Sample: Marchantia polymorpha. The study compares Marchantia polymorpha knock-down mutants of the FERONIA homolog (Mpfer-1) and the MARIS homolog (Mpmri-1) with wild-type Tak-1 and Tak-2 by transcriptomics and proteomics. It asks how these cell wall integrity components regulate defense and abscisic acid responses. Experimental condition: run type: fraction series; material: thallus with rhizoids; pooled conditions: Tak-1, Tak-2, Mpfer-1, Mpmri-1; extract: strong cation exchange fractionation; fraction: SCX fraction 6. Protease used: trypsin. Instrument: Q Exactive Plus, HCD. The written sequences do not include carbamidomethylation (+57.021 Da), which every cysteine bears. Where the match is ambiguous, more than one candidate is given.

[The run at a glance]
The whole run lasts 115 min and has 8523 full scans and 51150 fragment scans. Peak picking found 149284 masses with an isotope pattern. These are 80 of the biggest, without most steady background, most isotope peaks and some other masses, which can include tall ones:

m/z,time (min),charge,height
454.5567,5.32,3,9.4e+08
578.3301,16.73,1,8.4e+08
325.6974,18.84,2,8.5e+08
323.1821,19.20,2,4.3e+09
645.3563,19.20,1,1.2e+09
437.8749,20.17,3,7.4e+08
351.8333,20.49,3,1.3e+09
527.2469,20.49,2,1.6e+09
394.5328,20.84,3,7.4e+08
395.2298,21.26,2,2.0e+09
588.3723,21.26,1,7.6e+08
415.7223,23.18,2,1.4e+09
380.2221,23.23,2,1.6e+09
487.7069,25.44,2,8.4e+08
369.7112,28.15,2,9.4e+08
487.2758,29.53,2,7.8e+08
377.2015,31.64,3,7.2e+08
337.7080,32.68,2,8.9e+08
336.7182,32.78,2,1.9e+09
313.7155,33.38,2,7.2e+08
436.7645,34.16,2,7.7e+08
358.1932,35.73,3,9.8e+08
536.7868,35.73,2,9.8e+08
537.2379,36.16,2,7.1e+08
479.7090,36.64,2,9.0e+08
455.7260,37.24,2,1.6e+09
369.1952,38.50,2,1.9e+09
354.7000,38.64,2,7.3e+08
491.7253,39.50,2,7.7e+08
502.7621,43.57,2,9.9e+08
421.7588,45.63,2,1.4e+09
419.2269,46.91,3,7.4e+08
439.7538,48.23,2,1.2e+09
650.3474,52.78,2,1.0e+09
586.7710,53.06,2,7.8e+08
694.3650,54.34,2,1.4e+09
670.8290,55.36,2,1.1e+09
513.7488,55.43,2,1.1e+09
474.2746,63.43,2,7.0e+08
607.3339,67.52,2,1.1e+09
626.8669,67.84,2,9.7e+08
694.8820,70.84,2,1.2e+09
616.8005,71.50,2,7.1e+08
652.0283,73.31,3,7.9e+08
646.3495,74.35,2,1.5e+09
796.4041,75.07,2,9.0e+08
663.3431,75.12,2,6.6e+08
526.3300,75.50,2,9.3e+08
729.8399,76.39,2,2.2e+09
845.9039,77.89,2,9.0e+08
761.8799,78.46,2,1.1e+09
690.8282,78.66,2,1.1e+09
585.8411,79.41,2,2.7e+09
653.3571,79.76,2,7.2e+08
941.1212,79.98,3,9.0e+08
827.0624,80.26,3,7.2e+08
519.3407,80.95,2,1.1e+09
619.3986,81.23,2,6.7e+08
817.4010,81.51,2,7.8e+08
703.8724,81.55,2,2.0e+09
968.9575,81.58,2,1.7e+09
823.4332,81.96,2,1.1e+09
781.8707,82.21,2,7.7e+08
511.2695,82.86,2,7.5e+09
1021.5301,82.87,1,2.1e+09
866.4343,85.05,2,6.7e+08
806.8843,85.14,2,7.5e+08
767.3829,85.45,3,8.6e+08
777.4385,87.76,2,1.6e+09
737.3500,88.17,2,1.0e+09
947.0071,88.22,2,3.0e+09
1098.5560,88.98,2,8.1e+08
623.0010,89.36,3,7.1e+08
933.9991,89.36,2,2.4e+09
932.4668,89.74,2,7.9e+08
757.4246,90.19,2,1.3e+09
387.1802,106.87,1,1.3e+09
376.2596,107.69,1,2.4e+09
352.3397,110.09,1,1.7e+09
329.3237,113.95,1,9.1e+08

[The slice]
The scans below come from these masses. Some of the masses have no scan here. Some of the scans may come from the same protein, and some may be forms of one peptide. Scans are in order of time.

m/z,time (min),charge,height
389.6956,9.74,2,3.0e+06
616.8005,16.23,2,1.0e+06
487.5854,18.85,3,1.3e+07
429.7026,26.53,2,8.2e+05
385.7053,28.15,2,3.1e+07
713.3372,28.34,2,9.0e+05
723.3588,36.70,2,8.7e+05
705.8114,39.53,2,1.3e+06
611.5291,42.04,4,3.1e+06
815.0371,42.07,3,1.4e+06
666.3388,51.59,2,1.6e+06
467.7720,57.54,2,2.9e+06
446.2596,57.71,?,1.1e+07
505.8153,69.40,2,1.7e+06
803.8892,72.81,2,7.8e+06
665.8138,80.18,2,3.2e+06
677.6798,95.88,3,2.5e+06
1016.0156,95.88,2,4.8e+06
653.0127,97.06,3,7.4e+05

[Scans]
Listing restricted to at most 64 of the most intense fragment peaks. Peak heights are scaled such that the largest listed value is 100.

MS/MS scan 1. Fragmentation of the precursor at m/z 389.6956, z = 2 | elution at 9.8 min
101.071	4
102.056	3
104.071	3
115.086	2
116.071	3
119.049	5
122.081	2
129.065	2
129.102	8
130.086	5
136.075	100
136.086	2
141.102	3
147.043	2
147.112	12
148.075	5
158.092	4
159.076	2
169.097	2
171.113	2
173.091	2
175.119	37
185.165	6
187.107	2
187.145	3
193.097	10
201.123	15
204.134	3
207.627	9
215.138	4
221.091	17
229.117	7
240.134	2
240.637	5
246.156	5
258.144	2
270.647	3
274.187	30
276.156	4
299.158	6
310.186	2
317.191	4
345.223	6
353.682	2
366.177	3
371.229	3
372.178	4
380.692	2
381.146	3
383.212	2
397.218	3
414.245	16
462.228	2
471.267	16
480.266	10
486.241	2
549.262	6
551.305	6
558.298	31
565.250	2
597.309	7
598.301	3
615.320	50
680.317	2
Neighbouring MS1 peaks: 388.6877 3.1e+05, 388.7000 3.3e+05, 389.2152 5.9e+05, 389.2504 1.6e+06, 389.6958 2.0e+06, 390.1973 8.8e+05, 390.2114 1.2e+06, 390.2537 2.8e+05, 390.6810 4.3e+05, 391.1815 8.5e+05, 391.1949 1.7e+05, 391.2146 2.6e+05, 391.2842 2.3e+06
Assignments: y1 = 175.119; y2 = 246.156; y3 = 317.191; y4 = 414.245; y4 2+ = 207.627; y5 = 471.267; y6 = 558.298; y7 = 615.320; b2 = 221.091; y1-NH3 = 158.092; y4-NH3 = 397.218; y6-H2O 2+ = 270.647; y7-H2O = 597.309; y7-H2O 2+ = 299.158; a2 = 193.097; precursor-H2O 2+ = 380.692; internal-PA-CO = 141.102; internal-PA = 169.097; internal-PAA = 240.134; immonium Y = 136.075
Rank 1: YGSGPAAR
Match probability: 99%
From: RanBP2-type domain-containing protein (Mp_1g03400, A0AAF6AL33)

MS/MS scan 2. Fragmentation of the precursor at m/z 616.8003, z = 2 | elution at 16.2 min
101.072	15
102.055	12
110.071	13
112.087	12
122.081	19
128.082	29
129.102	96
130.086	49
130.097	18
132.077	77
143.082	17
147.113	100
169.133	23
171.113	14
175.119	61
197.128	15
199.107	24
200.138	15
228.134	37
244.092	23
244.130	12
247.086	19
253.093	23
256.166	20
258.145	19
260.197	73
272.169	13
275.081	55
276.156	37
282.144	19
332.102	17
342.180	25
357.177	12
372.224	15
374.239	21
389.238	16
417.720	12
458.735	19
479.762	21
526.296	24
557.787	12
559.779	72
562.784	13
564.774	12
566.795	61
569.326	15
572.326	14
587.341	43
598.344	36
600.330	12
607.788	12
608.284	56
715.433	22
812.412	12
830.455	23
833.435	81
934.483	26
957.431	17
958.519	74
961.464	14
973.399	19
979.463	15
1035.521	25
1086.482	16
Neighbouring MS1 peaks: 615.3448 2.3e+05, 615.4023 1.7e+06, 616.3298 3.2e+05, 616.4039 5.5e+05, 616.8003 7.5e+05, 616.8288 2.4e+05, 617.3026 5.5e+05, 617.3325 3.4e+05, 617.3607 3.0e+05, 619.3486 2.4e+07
Assignments: y1 = 147.113; y2 = 260.197; y3 = 389.238; y5 = 587.341; y6 = 715.433; y7 = 830.455; y9 = 958.519; y9 2+ = 479.762; y10 2+ = 559.779; b2 = 275.081; b3 = 332.102; b9 = 973.399; b10 = 1086.482; y1-H2O = 129.102; y1-NH3 = 130.086; y5-H2O = 569.326; a2 = 247.086; precursor-H2O 2+ = 607.788; precursor-NH3 2+ = 608.284; internal-GAD = 244.092; immonium E = 102.055
Rank 1: NCGADKPTELK
Match probability: 99%
From: RanBP2-type domain-containing protein (Mp_1g03400, A0AAF6AL33)

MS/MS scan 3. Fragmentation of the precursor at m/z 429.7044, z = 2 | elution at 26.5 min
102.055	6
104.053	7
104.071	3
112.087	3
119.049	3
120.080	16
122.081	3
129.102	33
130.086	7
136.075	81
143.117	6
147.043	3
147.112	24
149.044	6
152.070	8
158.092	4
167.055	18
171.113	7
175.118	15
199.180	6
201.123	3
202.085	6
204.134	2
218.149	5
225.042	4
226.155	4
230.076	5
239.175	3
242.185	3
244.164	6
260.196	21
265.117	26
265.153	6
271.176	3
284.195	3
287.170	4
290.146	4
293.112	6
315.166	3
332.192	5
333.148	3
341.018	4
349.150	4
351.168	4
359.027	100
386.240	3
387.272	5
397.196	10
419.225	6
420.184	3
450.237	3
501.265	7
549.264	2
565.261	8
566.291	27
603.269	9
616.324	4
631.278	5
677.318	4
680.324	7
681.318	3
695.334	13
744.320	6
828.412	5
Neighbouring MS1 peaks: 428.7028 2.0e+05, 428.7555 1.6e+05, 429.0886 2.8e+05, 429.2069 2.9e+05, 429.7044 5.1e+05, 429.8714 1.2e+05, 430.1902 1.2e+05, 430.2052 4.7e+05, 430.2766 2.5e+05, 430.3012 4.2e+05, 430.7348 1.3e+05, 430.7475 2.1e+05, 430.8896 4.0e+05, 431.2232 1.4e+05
Assignments: y1 = 147.112; y2 = 218.149; y3 = 332.192; y4 = 419.225; y5 = 566.291; y6 = 695.334; b2 = 293.112; y1-H2O = 129.102; y1-NH3 = 130.086; y2-NH3 = 201.123; y3-NH3 = 315.166; y5-NH3 = 549.264; y6-H2O = 677.318; a2 = 265.117; internal-FSN = 349.150; internal-FSNA = 420.184; immonium E = 102.055; immonium F = 120.080; immonium Y = 136.075
Rank 1: YEFSNAK
Match probability: 99%
From: Phytocyanin domain-containing protein (AXG93_3776s1020, A0A176VYK2)

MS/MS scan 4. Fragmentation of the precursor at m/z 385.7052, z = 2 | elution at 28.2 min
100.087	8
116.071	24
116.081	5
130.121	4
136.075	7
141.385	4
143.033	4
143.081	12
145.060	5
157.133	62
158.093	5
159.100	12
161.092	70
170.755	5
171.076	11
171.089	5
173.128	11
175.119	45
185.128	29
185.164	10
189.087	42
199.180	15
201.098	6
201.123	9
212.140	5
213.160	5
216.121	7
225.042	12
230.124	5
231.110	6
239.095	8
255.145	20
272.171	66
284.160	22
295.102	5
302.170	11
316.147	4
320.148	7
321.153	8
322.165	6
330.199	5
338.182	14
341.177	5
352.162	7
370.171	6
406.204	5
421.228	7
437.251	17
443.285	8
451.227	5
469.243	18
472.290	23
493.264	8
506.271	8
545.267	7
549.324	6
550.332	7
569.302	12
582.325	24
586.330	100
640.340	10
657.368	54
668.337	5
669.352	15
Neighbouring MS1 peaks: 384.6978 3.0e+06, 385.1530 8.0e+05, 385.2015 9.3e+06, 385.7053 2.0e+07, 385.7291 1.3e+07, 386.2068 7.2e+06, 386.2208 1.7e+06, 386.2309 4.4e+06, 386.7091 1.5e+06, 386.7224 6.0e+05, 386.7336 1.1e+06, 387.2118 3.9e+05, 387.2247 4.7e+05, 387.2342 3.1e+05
Assignments: -
Rank 1: unidentified

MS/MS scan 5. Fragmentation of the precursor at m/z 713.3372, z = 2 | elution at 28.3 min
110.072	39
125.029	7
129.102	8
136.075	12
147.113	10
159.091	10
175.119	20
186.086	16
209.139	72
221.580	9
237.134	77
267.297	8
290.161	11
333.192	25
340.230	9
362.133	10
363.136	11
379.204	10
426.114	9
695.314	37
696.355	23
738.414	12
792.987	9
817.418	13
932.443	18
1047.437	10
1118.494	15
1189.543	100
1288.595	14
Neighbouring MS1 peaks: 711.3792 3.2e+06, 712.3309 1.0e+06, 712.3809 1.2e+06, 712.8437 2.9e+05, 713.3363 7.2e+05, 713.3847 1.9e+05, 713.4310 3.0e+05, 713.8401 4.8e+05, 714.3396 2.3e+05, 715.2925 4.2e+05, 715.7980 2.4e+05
Assignments: y1 = 175.119; y8 = 817.418; y9 = 932.443; y11 = 1118.494; y12 = 1189.543; y13 = 1288.595; b2 = 237.134; b4 = 379.204; b3-H2O = 290.161; a2 = 209.139; immonium H = 110.072
Rank 1: HVAADDGAQSALDR
Match probability: 99%
From: arginyltransferase (AXG93_2407s1040, A0A176W2V3)

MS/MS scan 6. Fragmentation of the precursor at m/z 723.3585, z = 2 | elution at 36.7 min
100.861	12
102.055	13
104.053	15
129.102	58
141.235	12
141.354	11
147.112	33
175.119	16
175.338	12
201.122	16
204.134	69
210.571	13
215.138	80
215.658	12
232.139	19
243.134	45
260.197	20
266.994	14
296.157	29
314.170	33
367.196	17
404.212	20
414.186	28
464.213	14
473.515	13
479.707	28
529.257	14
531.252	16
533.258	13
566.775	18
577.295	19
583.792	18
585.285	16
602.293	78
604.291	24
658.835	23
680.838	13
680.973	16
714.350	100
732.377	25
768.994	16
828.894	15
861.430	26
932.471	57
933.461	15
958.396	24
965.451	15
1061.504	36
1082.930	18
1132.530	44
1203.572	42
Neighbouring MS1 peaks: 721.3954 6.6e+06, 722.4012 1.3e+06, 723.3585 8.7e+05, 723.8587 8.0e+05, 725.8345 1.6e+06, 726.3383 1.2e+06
Assignments: y1 = 147.112; y2 = 204.134; y4 = 404.212; y5 = 533.258; y6 = 604.291; y7 = 732.377; y8 = 861.430; y9 = 932.471; y10 = 1061.504; y10 2+ = 531.252; y11 = 1132.530; y11 2+ = 566.775; y12 = 1203.572; y12 2+ = 602.293; y13 2+ = 658.835; b2 = 243.134; b3 = 314.170; b6 = 585.285; y1-H2O = 129.102; b3-H2O = 296.157; b4-H2O = 367.196; a1 = 102.055; a2 = 215.138; precursor-H2O 2+ = 714.350
Rank 1: ELAAEAEKAEAEGK
Match probability: 99%
From: TFIID subunit TAF5 NTD2 domain-containing protein (Mp_7g14840, A0AAF6BZP4)

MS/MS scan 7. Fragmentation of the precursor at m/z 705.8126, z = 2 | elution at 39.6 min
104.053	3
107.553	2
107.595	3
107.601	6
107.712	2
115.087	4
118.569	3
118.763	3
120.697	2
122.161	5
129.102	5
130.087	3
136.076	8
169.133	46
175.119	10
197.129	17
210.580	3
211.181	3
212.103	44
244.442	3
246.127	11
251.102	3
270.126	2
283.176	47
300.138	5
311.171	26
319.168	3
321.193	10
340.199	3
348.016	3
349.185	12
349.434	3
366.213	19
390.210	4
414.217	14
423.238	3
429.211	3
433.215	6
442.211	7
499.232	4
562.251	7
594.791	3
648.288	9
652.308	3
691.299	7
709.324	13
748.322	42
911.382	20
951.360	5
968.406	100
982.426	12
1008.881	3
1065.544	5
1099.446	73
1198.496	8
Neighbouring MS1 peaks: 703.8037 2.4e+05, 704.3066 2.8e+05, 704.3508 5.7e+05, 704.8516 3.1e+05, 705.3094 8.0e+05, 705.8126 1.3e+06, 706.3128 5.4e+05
Assignments: y1 = 175.119; y4 = 433.215; y6 = 691.299; y7 = 748.322; y8 = 911.382; y9 = 968.406; y10 = 1099.446; y12 2+ = 648.288; b3 = 212.103; b4 = 311.171; b5 = 442.211; b6 = 499.232; a4 = 283.176; a5 = 414.217; internal-PV-CO = 169.133; internal-PV = 197.129; immonium M = 104.053; immonium Y = 136.076
Rank 1: GGPVMGYGEENGSR picked at isotope +1
Match probability: 99%
From: RanBP2-type domain-containing protein (Mp_1g03400, A0AAF6AL33)

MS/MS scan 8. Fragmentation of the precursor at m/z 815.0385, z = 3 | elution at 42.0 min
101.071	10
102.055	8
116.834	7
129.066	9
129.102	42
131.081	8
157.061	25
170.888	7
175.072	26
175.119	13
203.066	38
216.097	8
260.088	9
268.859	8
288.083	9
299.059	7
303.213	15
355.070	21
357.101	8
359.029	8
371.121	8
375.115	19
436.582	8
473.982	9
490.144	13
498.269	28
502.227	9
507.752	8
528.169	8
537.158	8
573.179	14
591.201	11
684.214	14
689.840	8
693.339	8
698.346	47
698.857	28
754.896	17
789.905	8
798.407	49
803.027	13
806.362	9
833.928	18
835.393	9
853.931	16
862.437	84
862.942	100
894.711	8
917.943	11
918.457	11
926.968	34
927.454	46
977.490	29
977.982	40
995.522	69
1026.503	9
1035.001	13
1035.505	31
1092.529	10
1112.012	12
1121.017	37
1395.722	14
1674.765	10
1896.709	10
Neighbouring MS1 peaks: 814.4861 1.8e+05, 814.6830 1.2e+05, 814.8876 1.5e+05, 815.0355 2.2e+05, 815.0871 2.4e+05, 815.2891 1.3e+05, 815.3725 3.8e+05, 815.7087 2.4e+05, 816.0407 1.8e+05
Assignments: y2 = 303.213; y8 = 995.522; y8 2+ = 498.269; y12 = 1395.722; y12 2+ = 698.346; y13 2+ = 754.896; y14 2+ = 798.407; y15 2+ = 833.928; y16 2+ = 862.437; y17 2+ = 926.968; y18 2+ = 977.490; y19 2+ = 1035.001; y20 2+ = 1092.529; y21 2+ = 1121.017; b2 = 203.066; b3 = 260.088; b4 = 375.115; b5 = 490.144; y1-H2O = 129.102; y12-NH3 2+ = 689.840; y14-NH3 2+ = 789.905; y16-NH3 2+ = 853.931; y17-H2O 2+ = 917.943; y17-NH3 2+ = 918.457; y19-NH3 2+ = 1026.503; y21-H2O 2+ = 1112.012; b4-H2O = 357.101; b6-H2O = 573.179; a2 = 175.072; internal-GA = 129.066; internal-NT = 216.097; internal-DGD = 288.083; immonium Q = 101.071; immonium E = 102.055; y16 2+ isotope = 862.942; y19 2+ isotope = 1035.505
Rank 1: SDGDDTEGASLGNTQPETHLDRK
Match probability: 99%
From: PUM-HD domain-containing protein (Mp_7g01710, A0AAF6BV46)

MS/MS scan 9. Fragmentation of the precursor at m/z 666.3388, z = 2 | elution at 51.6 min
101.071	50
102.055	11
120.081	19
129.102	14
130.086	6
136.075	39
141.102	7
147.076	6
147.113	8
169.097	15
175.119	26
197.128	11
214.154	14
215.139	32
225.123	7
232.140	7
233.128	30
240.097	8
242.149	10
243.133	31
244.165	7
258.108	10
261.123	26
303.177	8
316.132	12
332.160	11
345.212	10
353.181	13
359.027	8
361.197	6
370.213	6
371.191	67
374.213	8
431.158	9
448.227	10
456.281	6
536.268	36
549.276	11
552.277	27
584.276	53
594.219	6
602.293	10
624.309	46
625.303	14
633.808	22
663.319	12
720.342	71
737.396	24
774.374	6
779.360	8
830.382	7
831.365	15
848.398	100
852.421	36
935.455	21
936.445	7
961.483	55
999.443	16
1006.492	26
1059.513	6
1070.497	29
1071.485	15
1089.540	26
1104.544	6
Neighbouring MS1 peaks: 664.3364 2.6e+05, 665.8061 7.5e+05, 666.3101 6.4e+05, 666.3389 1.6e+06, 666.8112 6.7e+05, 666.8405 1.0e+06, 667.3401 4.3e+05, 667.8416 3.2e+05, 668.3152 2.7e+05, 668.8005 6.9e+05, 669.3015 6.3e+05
Assignments: y1 = 175.119; y2 = 361.197; y3 = 448.227; y4 = 549.276; y5 = 663.319; y5 2+ = 332.160; y6 = 720.342; y7 = 848.398; y8 = 961.483; y9 = 1089.540; b2 = 243.133; b3 = 371.191; y7-H2O = 830.382; y7-NH3 = 831.365; y9-H2O 2+ = 536.268; b2-H2O = 225.123; b3-H2O = 353.181; a2 = 215.139; internal-QI-CO = 214.154; internal-EQ-H2O = 240.097; internal-QI = 242.149; internal-EQ = 258.108; immonium Q = 101.071; immonium E = 102.055
Rank 1: LEQIQGNTSWR
Match probability: 99%
From: Protein kinase domain-containing protein (Mp_4g07790, A0AAF6B7J5)
Likely co-fragmented peptide: YPAM[Oxidation]DISYAAGR (2+, m/z 665.81): y2 = 232.140; b2 = 261.123; y3 = 303.177; y4 = 374.213; b5 = 594.219; y6 = 624.309; y7 = 737.396; y8 = 852.421; y10 = 1070.497

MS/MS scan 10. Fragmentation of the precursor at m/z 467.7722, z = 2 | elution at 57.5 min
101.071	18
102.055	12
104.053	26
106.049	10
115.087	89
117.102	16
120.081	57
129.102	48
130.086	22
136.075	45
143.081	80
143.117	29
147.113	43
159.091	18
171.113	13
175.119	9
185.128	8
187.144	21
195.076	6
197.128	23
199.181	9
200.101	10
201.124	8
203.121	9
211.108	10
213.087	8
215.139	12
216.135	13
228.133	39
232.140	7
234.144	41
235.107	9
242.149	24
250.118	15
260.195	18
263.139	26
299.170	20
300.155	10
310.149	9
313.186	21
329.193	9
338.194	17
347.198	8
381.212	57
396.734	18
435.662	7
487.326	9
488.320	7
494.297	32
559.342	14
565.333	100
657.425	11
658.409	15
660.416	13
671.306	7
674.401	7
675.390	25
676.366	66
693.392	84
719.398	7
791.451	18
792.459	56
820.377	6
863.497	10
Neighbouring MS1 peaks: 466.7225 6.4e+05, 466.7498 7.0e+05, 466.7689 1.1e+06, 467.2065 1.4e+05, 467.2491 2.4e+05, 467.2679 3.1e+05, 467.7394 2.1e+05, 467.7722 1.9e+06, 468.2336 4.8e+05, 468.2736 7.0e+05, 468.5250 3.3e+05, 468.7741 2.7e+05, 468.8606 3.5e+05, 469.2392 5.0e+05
Assignments: y1 = 147.113; y2 = 234.144; y3 = 381.212; y4 = 494.297; y5 = 565.333; y6 = 693.392; y6 2+ = 347.198; y7 = 792.459; y7 2+ = 396.734; y8 = 863.497; b2 = 143.081; b3 = 242.149; y1-H2O = 129.102; y1-NH3 = 130.086; y2-H2O = 216.135; y6-NH3 = 676.366; y6-H2O 2+ = 338.194; a2 = 115.087; internal-AV-CO = 143.117; internal-AV = 171.113; internal-AL = 185.128; internal-QA = 200.101; internal-VQ = 228.133; internal-FS = 235.107; internal-AVQ = 299.170; internal-QAL = 313.186; immonium Q = 101.071; immonium F = 120.081
Rank 1: AAVQALFSK
Match probability: 99%
From: Armadillo-like repeats domain-containing protein (AXG93_2090s1120, A0A176WBC9)

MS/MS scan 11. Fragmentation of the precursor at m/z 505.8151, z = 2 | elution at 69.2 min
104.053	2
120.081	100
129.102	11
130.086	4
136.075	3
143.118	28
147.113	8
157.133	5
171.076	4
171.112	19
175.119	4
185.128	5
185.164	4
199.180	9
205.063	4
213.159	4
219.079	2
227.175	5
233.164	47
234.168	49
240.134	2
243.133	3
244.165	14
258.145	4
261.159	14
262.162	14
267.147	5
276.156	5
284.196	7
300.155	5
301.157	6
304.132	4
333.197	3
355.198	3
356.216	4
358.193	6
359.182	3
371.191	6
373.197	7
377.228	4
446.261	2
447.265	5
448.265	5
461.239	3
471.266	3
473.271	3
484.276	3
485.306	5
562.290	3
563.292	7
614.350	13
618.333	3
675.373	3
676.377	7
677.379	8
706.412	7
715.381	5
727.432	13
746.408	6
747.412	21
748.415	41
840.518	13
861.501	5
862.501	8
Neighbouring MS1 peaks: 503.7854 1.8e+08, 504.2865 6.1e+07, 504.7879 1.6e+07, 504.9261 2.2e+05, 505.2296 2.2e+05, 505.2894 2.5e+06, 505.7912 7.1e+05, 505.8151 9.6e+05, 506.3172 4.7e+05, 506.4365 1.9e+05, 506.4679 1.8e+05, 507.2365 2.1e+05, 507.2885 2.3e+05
Assignments: y1 = 147.113; y2 = 244.165; y4 = 485.306; y5 = 614.350; y6 = 727.432; y7 = 840.518; b2 = 171.112; b3 = 284.196; y1-H2O = 129.102; y1-NH3 = 130.086; y3-NH3 = 355.198; a2 = 143.118; internal-LLE = 356.216; internal-ELQ = 371.191; internal-LELQ = 484.276
Rank 1: AVLLELQPK
Match probability: 99%
From: S1 motif domain-containing protein (Mp_1g12810, A0AAF6APH8)

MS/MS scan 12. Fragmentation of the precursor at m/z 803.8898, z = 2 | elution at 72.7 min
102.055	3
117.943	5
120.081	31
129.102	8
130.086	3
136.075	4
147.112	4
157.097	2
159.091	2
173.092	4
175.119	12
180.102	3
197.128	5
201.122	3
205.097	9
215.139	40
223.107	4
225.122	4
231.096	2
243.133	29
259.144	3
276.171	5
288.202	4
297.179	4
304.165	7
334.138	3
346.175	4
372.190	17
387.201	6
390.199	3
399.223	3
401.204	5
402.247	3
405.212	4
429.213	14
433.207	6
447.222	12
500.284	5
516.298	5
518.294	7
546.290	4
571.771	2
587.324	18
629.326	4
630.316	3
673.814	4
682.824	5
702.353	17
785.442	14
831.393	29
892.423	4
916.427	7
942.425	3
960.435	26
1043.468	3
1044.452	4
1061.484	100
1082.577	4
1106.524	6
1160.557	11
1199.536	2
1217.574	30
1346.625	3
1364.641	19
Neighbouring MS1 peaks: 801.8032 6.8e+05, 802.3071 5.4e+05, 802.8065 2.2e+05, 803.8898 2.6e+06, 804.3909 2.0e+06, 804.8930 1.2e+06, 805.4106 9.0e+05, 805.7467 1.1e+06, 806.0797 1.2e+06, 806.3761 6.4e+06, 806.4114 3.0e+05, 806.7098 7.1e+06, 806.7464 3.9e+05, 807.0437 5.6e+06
Assignments: y1 = 175.119; y2 = 288.202; y3 = 402.247; y5 = 587.324; y6 = 702.353; y7 = 831.393; y8 = 960.435; y9 = 1061.484; y10 = 1160.557; y11 = 1217.574; y12 = 1364.641; y12 2+ = 682.824; b2 = 243.133; b3 = 390.199; b4 = 447.222; b5 = 546.290; y8-H2O = 942.425; y9-H2O = 1043.468; y9-NH3 = 1044.452; y10-H2O 2+ = 571.771; y12-H2O = 1346.625; y12-H2O 2+ = 673.814; b2-H2O = 225.122; b3-H2O = 372.190; b4-H2O = 429.213; b6-H2O = 629.326; a1 = 102.055; a2 = 215.139; a5 = 518.294; internal-GV-CO = 129.102; internal-GV = 157.097; internal-VT = 201.122; internal-FG = 205.097; internal-TE = 231.096; internal-FGV = 304.165; internal-FGVT = 405.212; immonium F = 120.081
Rank 1: EIFGVTEEDANNIR
Match probability: 99%
From: Armadillo-like repeats domain-containing protein (AXG93_2090s1120, A0A176WBC9)

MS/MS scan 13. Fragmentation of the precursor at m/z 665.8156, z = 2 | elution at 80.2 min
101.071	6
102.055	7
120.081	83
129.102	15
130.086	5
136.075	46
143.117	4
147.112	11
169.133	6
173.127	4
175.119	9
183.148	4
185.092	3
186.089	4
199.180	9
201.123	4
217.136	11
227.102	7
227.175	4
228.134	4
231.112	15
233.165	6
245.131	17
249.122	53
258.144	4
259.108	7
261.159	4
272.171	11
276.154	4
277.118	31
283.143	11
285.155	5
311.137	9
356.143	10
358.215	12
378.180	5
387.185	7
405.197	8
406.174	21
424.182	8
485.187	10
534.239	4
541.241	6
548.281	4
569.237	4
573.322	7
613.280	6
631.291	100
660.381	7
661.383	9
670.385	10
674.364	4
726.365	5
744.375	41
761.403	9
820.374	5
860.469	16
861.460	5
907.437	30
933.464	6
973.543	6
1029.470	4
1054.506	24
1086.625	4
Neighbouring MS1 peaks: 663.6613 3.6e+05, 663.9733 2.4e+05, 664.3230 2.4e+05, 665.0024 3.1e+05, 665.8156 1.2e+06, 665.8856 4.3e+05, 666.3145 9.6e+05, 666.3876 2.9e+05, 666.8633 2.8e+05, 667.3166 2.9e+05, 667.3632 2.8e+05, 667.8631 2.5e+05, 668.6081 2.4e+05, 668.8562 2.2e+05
Assignments: y1 = 147.112; y2 = 276.154; y3 = 405.197; y4 = 534.239; y5 = 631.291; y6 = 744.375; y7 = 907.437; y8 = 1054.506; b2 = 277.118; b3 = 424.182; y1-H2O = 129.102; y1-NH3 = 130.086; y2-H2O = 258.144; y3-H2O = 387.185; y5-H2O = 613.280; y6-H2O = 726.365; b2-H2O = 259.108; b3-H2O = 406.174; b4-H2O = 569.237; a1 = 102.055; a2 = 249.122; internal-PE = 227.102; internal-FY-CO = 283.143; internal-FY = 311.137; internal-PEE = 356.143; internal-PEEE = 485.187; immonium F = 120.081; immonium Y = 136.075
Rank 1: EFFYLPEEEK
Match probability: 99%
From: Fe2OG dioxygenase domain-containing protein (AXG93_3658s1000, A0A176VK87)

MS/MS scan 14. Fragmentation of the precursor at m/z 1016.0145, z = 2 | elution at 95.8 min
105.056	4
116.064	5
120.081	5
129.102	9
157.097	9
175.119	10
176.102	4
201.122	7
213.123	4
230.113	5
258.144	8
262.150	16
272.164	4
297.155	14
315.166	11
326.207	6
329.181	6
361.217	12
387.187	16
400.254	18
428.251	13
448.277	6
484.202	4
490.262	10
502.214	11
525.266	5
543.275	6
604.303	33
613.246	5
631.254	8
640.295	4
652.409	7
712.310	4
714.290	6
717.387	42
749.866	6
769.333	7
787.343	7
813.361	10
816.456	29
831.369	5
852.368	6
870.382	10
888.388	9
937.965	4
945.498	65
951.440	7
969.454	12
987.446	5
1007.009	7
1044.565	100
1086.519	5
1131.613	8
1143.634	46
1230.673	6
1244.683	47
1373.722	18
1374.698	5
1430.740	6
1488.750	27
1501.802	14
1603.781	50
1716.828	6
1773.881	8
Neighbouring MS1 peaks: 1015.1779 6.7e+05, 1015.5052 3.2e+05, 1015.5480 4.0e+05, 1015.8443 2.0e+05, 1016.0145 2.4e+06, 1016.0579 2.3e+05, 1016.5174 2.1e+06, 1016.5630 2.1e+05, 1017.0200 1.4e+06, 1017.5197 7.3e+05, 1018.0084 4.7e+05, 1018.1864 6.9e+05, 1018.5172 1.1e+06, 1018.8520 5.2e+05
Assignments: y1 = 175.119; y2 = 262.150; y3 = 361.217; y4 = 490.262; y5 = 604.303; y6 = 717.387; y7 = 816.456; y8 = 945.498; y9 = 1044.565; y10 = 1143.634; y11 = 1244.683; y12 = 1373.722; y13 = 1488.750; y14 = 1603.781; y16 = 1773.881; y17 2+ = 937.965; b2 = 157.097; b3 = 258.144; b4 = 315.166; b5 = 428.251; b6 = 543.275; b8 = 787.343; b9 = 888.388; b11 = 1086.519; b4-H2O = 297.155; b6-H2O = 525.266; b7-H2O = 640.295; b8-H2O = 769.333; b9-H2O = 870.382; b10-H2O = 969.454; a2 = 129.102; a5 = 400.254; precursor-H2O 2+ = 1007.009; internal-VT = 201.122; internal-TGLD = 387.187
Rank 1: GVTGLDDETVVEVLNEVSR
Match probability: 99%
From: Armadillo-like repeats domain-containing protein (AXG93_2090s1120, A0A176WBC9)

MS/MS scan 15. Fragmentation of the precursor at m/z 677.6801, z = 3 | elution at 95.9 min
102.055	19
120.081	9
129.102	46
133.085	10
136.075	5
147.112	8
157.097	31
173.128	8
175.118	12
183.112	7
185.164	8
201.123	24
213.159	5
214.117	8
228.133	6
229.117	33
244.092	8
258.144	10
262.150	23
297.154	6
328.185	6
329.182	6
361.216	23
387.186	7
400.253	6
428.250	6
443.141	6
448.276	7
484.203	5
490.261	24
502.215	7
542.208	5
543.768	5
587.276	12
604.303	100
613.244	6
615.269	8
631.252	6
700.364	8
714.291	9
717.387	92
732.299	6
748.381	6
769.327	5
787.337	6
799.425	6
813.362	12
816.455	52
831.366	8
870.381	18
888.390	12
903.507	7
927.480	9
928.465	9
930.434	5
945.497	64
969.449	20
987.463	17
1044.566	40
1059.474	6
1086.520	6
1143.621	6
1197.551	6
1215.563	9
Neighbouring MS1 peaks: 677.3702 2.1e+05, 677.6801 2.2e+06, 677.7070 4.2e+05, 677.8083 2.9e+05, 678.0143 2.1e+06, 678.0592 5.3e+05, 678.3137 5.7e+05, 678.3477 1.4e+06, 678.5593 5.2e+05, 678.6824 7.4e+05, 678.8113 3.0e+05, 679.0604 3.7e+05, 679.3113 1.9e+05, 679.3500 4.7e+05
Same neutral mass as scan 14, at another charge and at about the same time. Recurring here: that scan's y2, y3, y4, y5, y6, y7, y8 and y9.
Assignments: y1 = 175.118; y2 = 262.150; y3 = 361.216; y4 = 490.261; y5 = 604.303; y6 = 717.387; y7 = 816.455; y8 = 945.497; y9 = 1044.566; b2 = 157.097; b3 = 258.144; b5 = 428.250; b8 = 787.337; b9 = 888.390; b10 = 987.463; b11 = 1086.520; b12 = 1215.563; y5-NH3 = 587.276; y6-NH3 = 700.364; y7-NH3 = 799.425; y8-H2O = 927.480; y8-NH3 = 928.465; b4-H2O = 297.154; b8-H2O = 769.327; b9-H2O = 870.381; b10-H2O = 969.449; b12-H2O = 1197.551; a2 = 129.102; a5 = 400.253; internal-VT-CO = 173.128; internal-VT-H2O = 183.112; internal-VL-CO = 185.164; internal-VT = 201.123; internal-VL = 213.159; internal-LN = 228.133; internal-LD = 229.117; internal-NE = 244.092; internal-VVE = 328.185; internal-TGLD = 387.186; immonium E = 102.055
Rank 1: GVTGLDDETVVEVLNEVSR
Match probability: 99%
From: Armadillo-like repeats domain-containing protein (AXG93_2090s1120, A0A176WBC9)

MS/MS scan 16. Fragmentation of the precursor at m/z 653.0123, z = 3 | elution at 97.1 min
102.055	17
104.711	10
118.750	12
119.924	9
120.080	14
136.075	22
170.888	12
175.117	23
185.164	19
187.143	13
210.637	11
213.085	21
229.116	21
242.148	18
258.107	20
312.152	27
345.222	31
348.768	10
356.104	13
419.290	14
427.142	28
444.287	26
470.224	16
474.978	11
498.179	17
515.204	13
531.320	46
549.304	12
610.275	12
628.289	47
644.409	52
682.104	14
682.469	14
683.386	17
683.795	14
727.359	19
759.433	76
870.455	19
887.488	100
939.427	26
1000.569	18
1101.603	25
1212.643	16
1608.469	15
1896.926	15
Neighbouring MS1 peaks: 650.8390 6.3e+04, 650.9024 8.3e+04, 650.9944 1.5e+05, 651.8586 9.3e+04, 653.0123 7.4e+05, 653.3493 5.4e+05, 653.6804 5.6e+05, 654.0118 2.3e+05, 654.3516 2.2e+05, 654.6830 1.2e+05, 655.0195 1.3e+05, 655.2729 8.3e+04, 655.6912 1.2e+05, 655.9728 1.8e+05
Assignments: y1 = 175.117; y3 = 345.222; y4 = 444.287; y5 = 531.320; y6 = 644.409; y7 = 759.433; y8 = 887.488; y9 = 1000.569; y10 = 1101.603; b2 = 258.107; b5 = 515.204; b6 = 628.289; b7 = 727.359; y8-NH3 = 870.455; y11-H2O = 1212.643; b3-NH3 = 356.104; b4-NH3 = 427.142; b5-NH3 = 498.179; b6-H2O = 610.275; b9-H2O = 939.427; internal-VE = 229.116; internal-LQ = 242.148; immonium E = 102.055
Rank 1: QEDAAIVETLQDLSVGLR
Match probability: 99%
From: S1 motif domain-containing protein (Mp_1g12810, A0AAF6APH8)

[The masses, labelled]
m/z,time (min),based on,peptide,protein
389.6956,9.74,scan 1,YGSGPAAR,RanBP2-type domain-containing protein (A0AAF6AL33)
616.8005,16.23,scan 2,NCGADKPTELK,RanBP2-type domain-containing protein (A0AAF6AL33)
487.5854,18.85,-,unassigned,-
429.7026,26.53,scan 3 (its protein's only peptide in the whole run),YEFSNAK,Phytocyanin domain-containing protein (A0A176VYK2) (rests on one peptide)
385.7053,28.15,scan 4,unassigned,-
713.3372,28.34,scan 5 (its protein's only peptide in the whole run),HVAADDGAQSALDR,arginyltransferase (A0A176W2V3) (rests on one peptide)
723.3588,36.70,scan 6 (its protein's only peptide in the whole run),ELAAEAEKAEAEGK,TFIID subunit TAF5 NTD2 domain-containing protein (A0AAF6BZP4) (rests on one peptide)
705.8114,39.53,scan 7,GGPVMGYGEENGSR picked at isotope +1,RanBP2-type domain-containing protein (A0AAF6AL33)
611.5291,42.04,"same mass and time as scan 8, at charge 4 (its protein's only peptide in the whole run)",SDGDDTEGASLGNTQPETHLDRK,PUM-HD domain-containing protein (A0AAF6BV46) (rests on one peptide)
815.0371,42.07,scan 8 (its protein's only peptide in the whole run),SDGDDTEGASLGNTQPETHLDRK,PUM-HD domain-containing protein (A0AAF6BV46) (rests on one peptide)
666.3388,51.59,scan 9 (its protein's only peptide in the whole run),LEQIQGNTSWR,Protein kinase domain-containing protein (A0AAF6B7J5) (rests on one peptide)
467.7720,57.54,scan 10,AAVQALFSK,Armadillo-like repeats domain-containing protein (A0A176WBC9)
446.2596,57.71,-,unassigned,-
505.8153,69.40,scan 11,AVLLELQPK,S1 motif domain-containing protein (A0AAF6APH8)
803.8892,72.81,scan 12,EIFGVTEEDANNIR,Armadillo-like repeats domain-containing protein (A0A176WBC9)
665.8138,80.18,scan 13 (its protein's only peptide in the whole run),EFFYLPEEEK,Fe2OG dioxygenase domain-containing protein (A0A176VK87) (rests on one peptide)
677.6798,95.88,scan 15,GVTGLDDETVVEVLNEVSR,Armadillo-like repeats domain-containing protein (A0A176WBC9)
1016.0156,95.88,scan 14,GVTGLDDETVVEVLNEVSR,Armadillo-like repeats domain-containing protein (A0A176WBC9)
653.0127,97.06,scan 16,QEDAAIVETLQDLSVGLR,S1 motif domain-containing protein (A0AAF6APH8)

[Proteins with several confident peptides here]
- Scans 1, 2 and 7: 3 peptides of RanBP2-type domain-containing protein (Mp_1g03400, A0AAF6AL33). These scans cover residues 183-196, 243-250 and 283-293 of its 309 residues.
- Scans 10, 12, 14 and 15: 3 peptides of Armadillo-like repeats domain-containing protein (AXG93_2090s1120, A0A176WBC9). These scans cover residues 250-268, 293-301 and 324-337 of its 369 residues.
- Scans 11 and 16: 2 peptides of S1 motif domain-containing protein (Mp_1g12810, A0AAF6APH8). These scans cover residues 1399-1416 and 1939-1947 of its 1985 residues.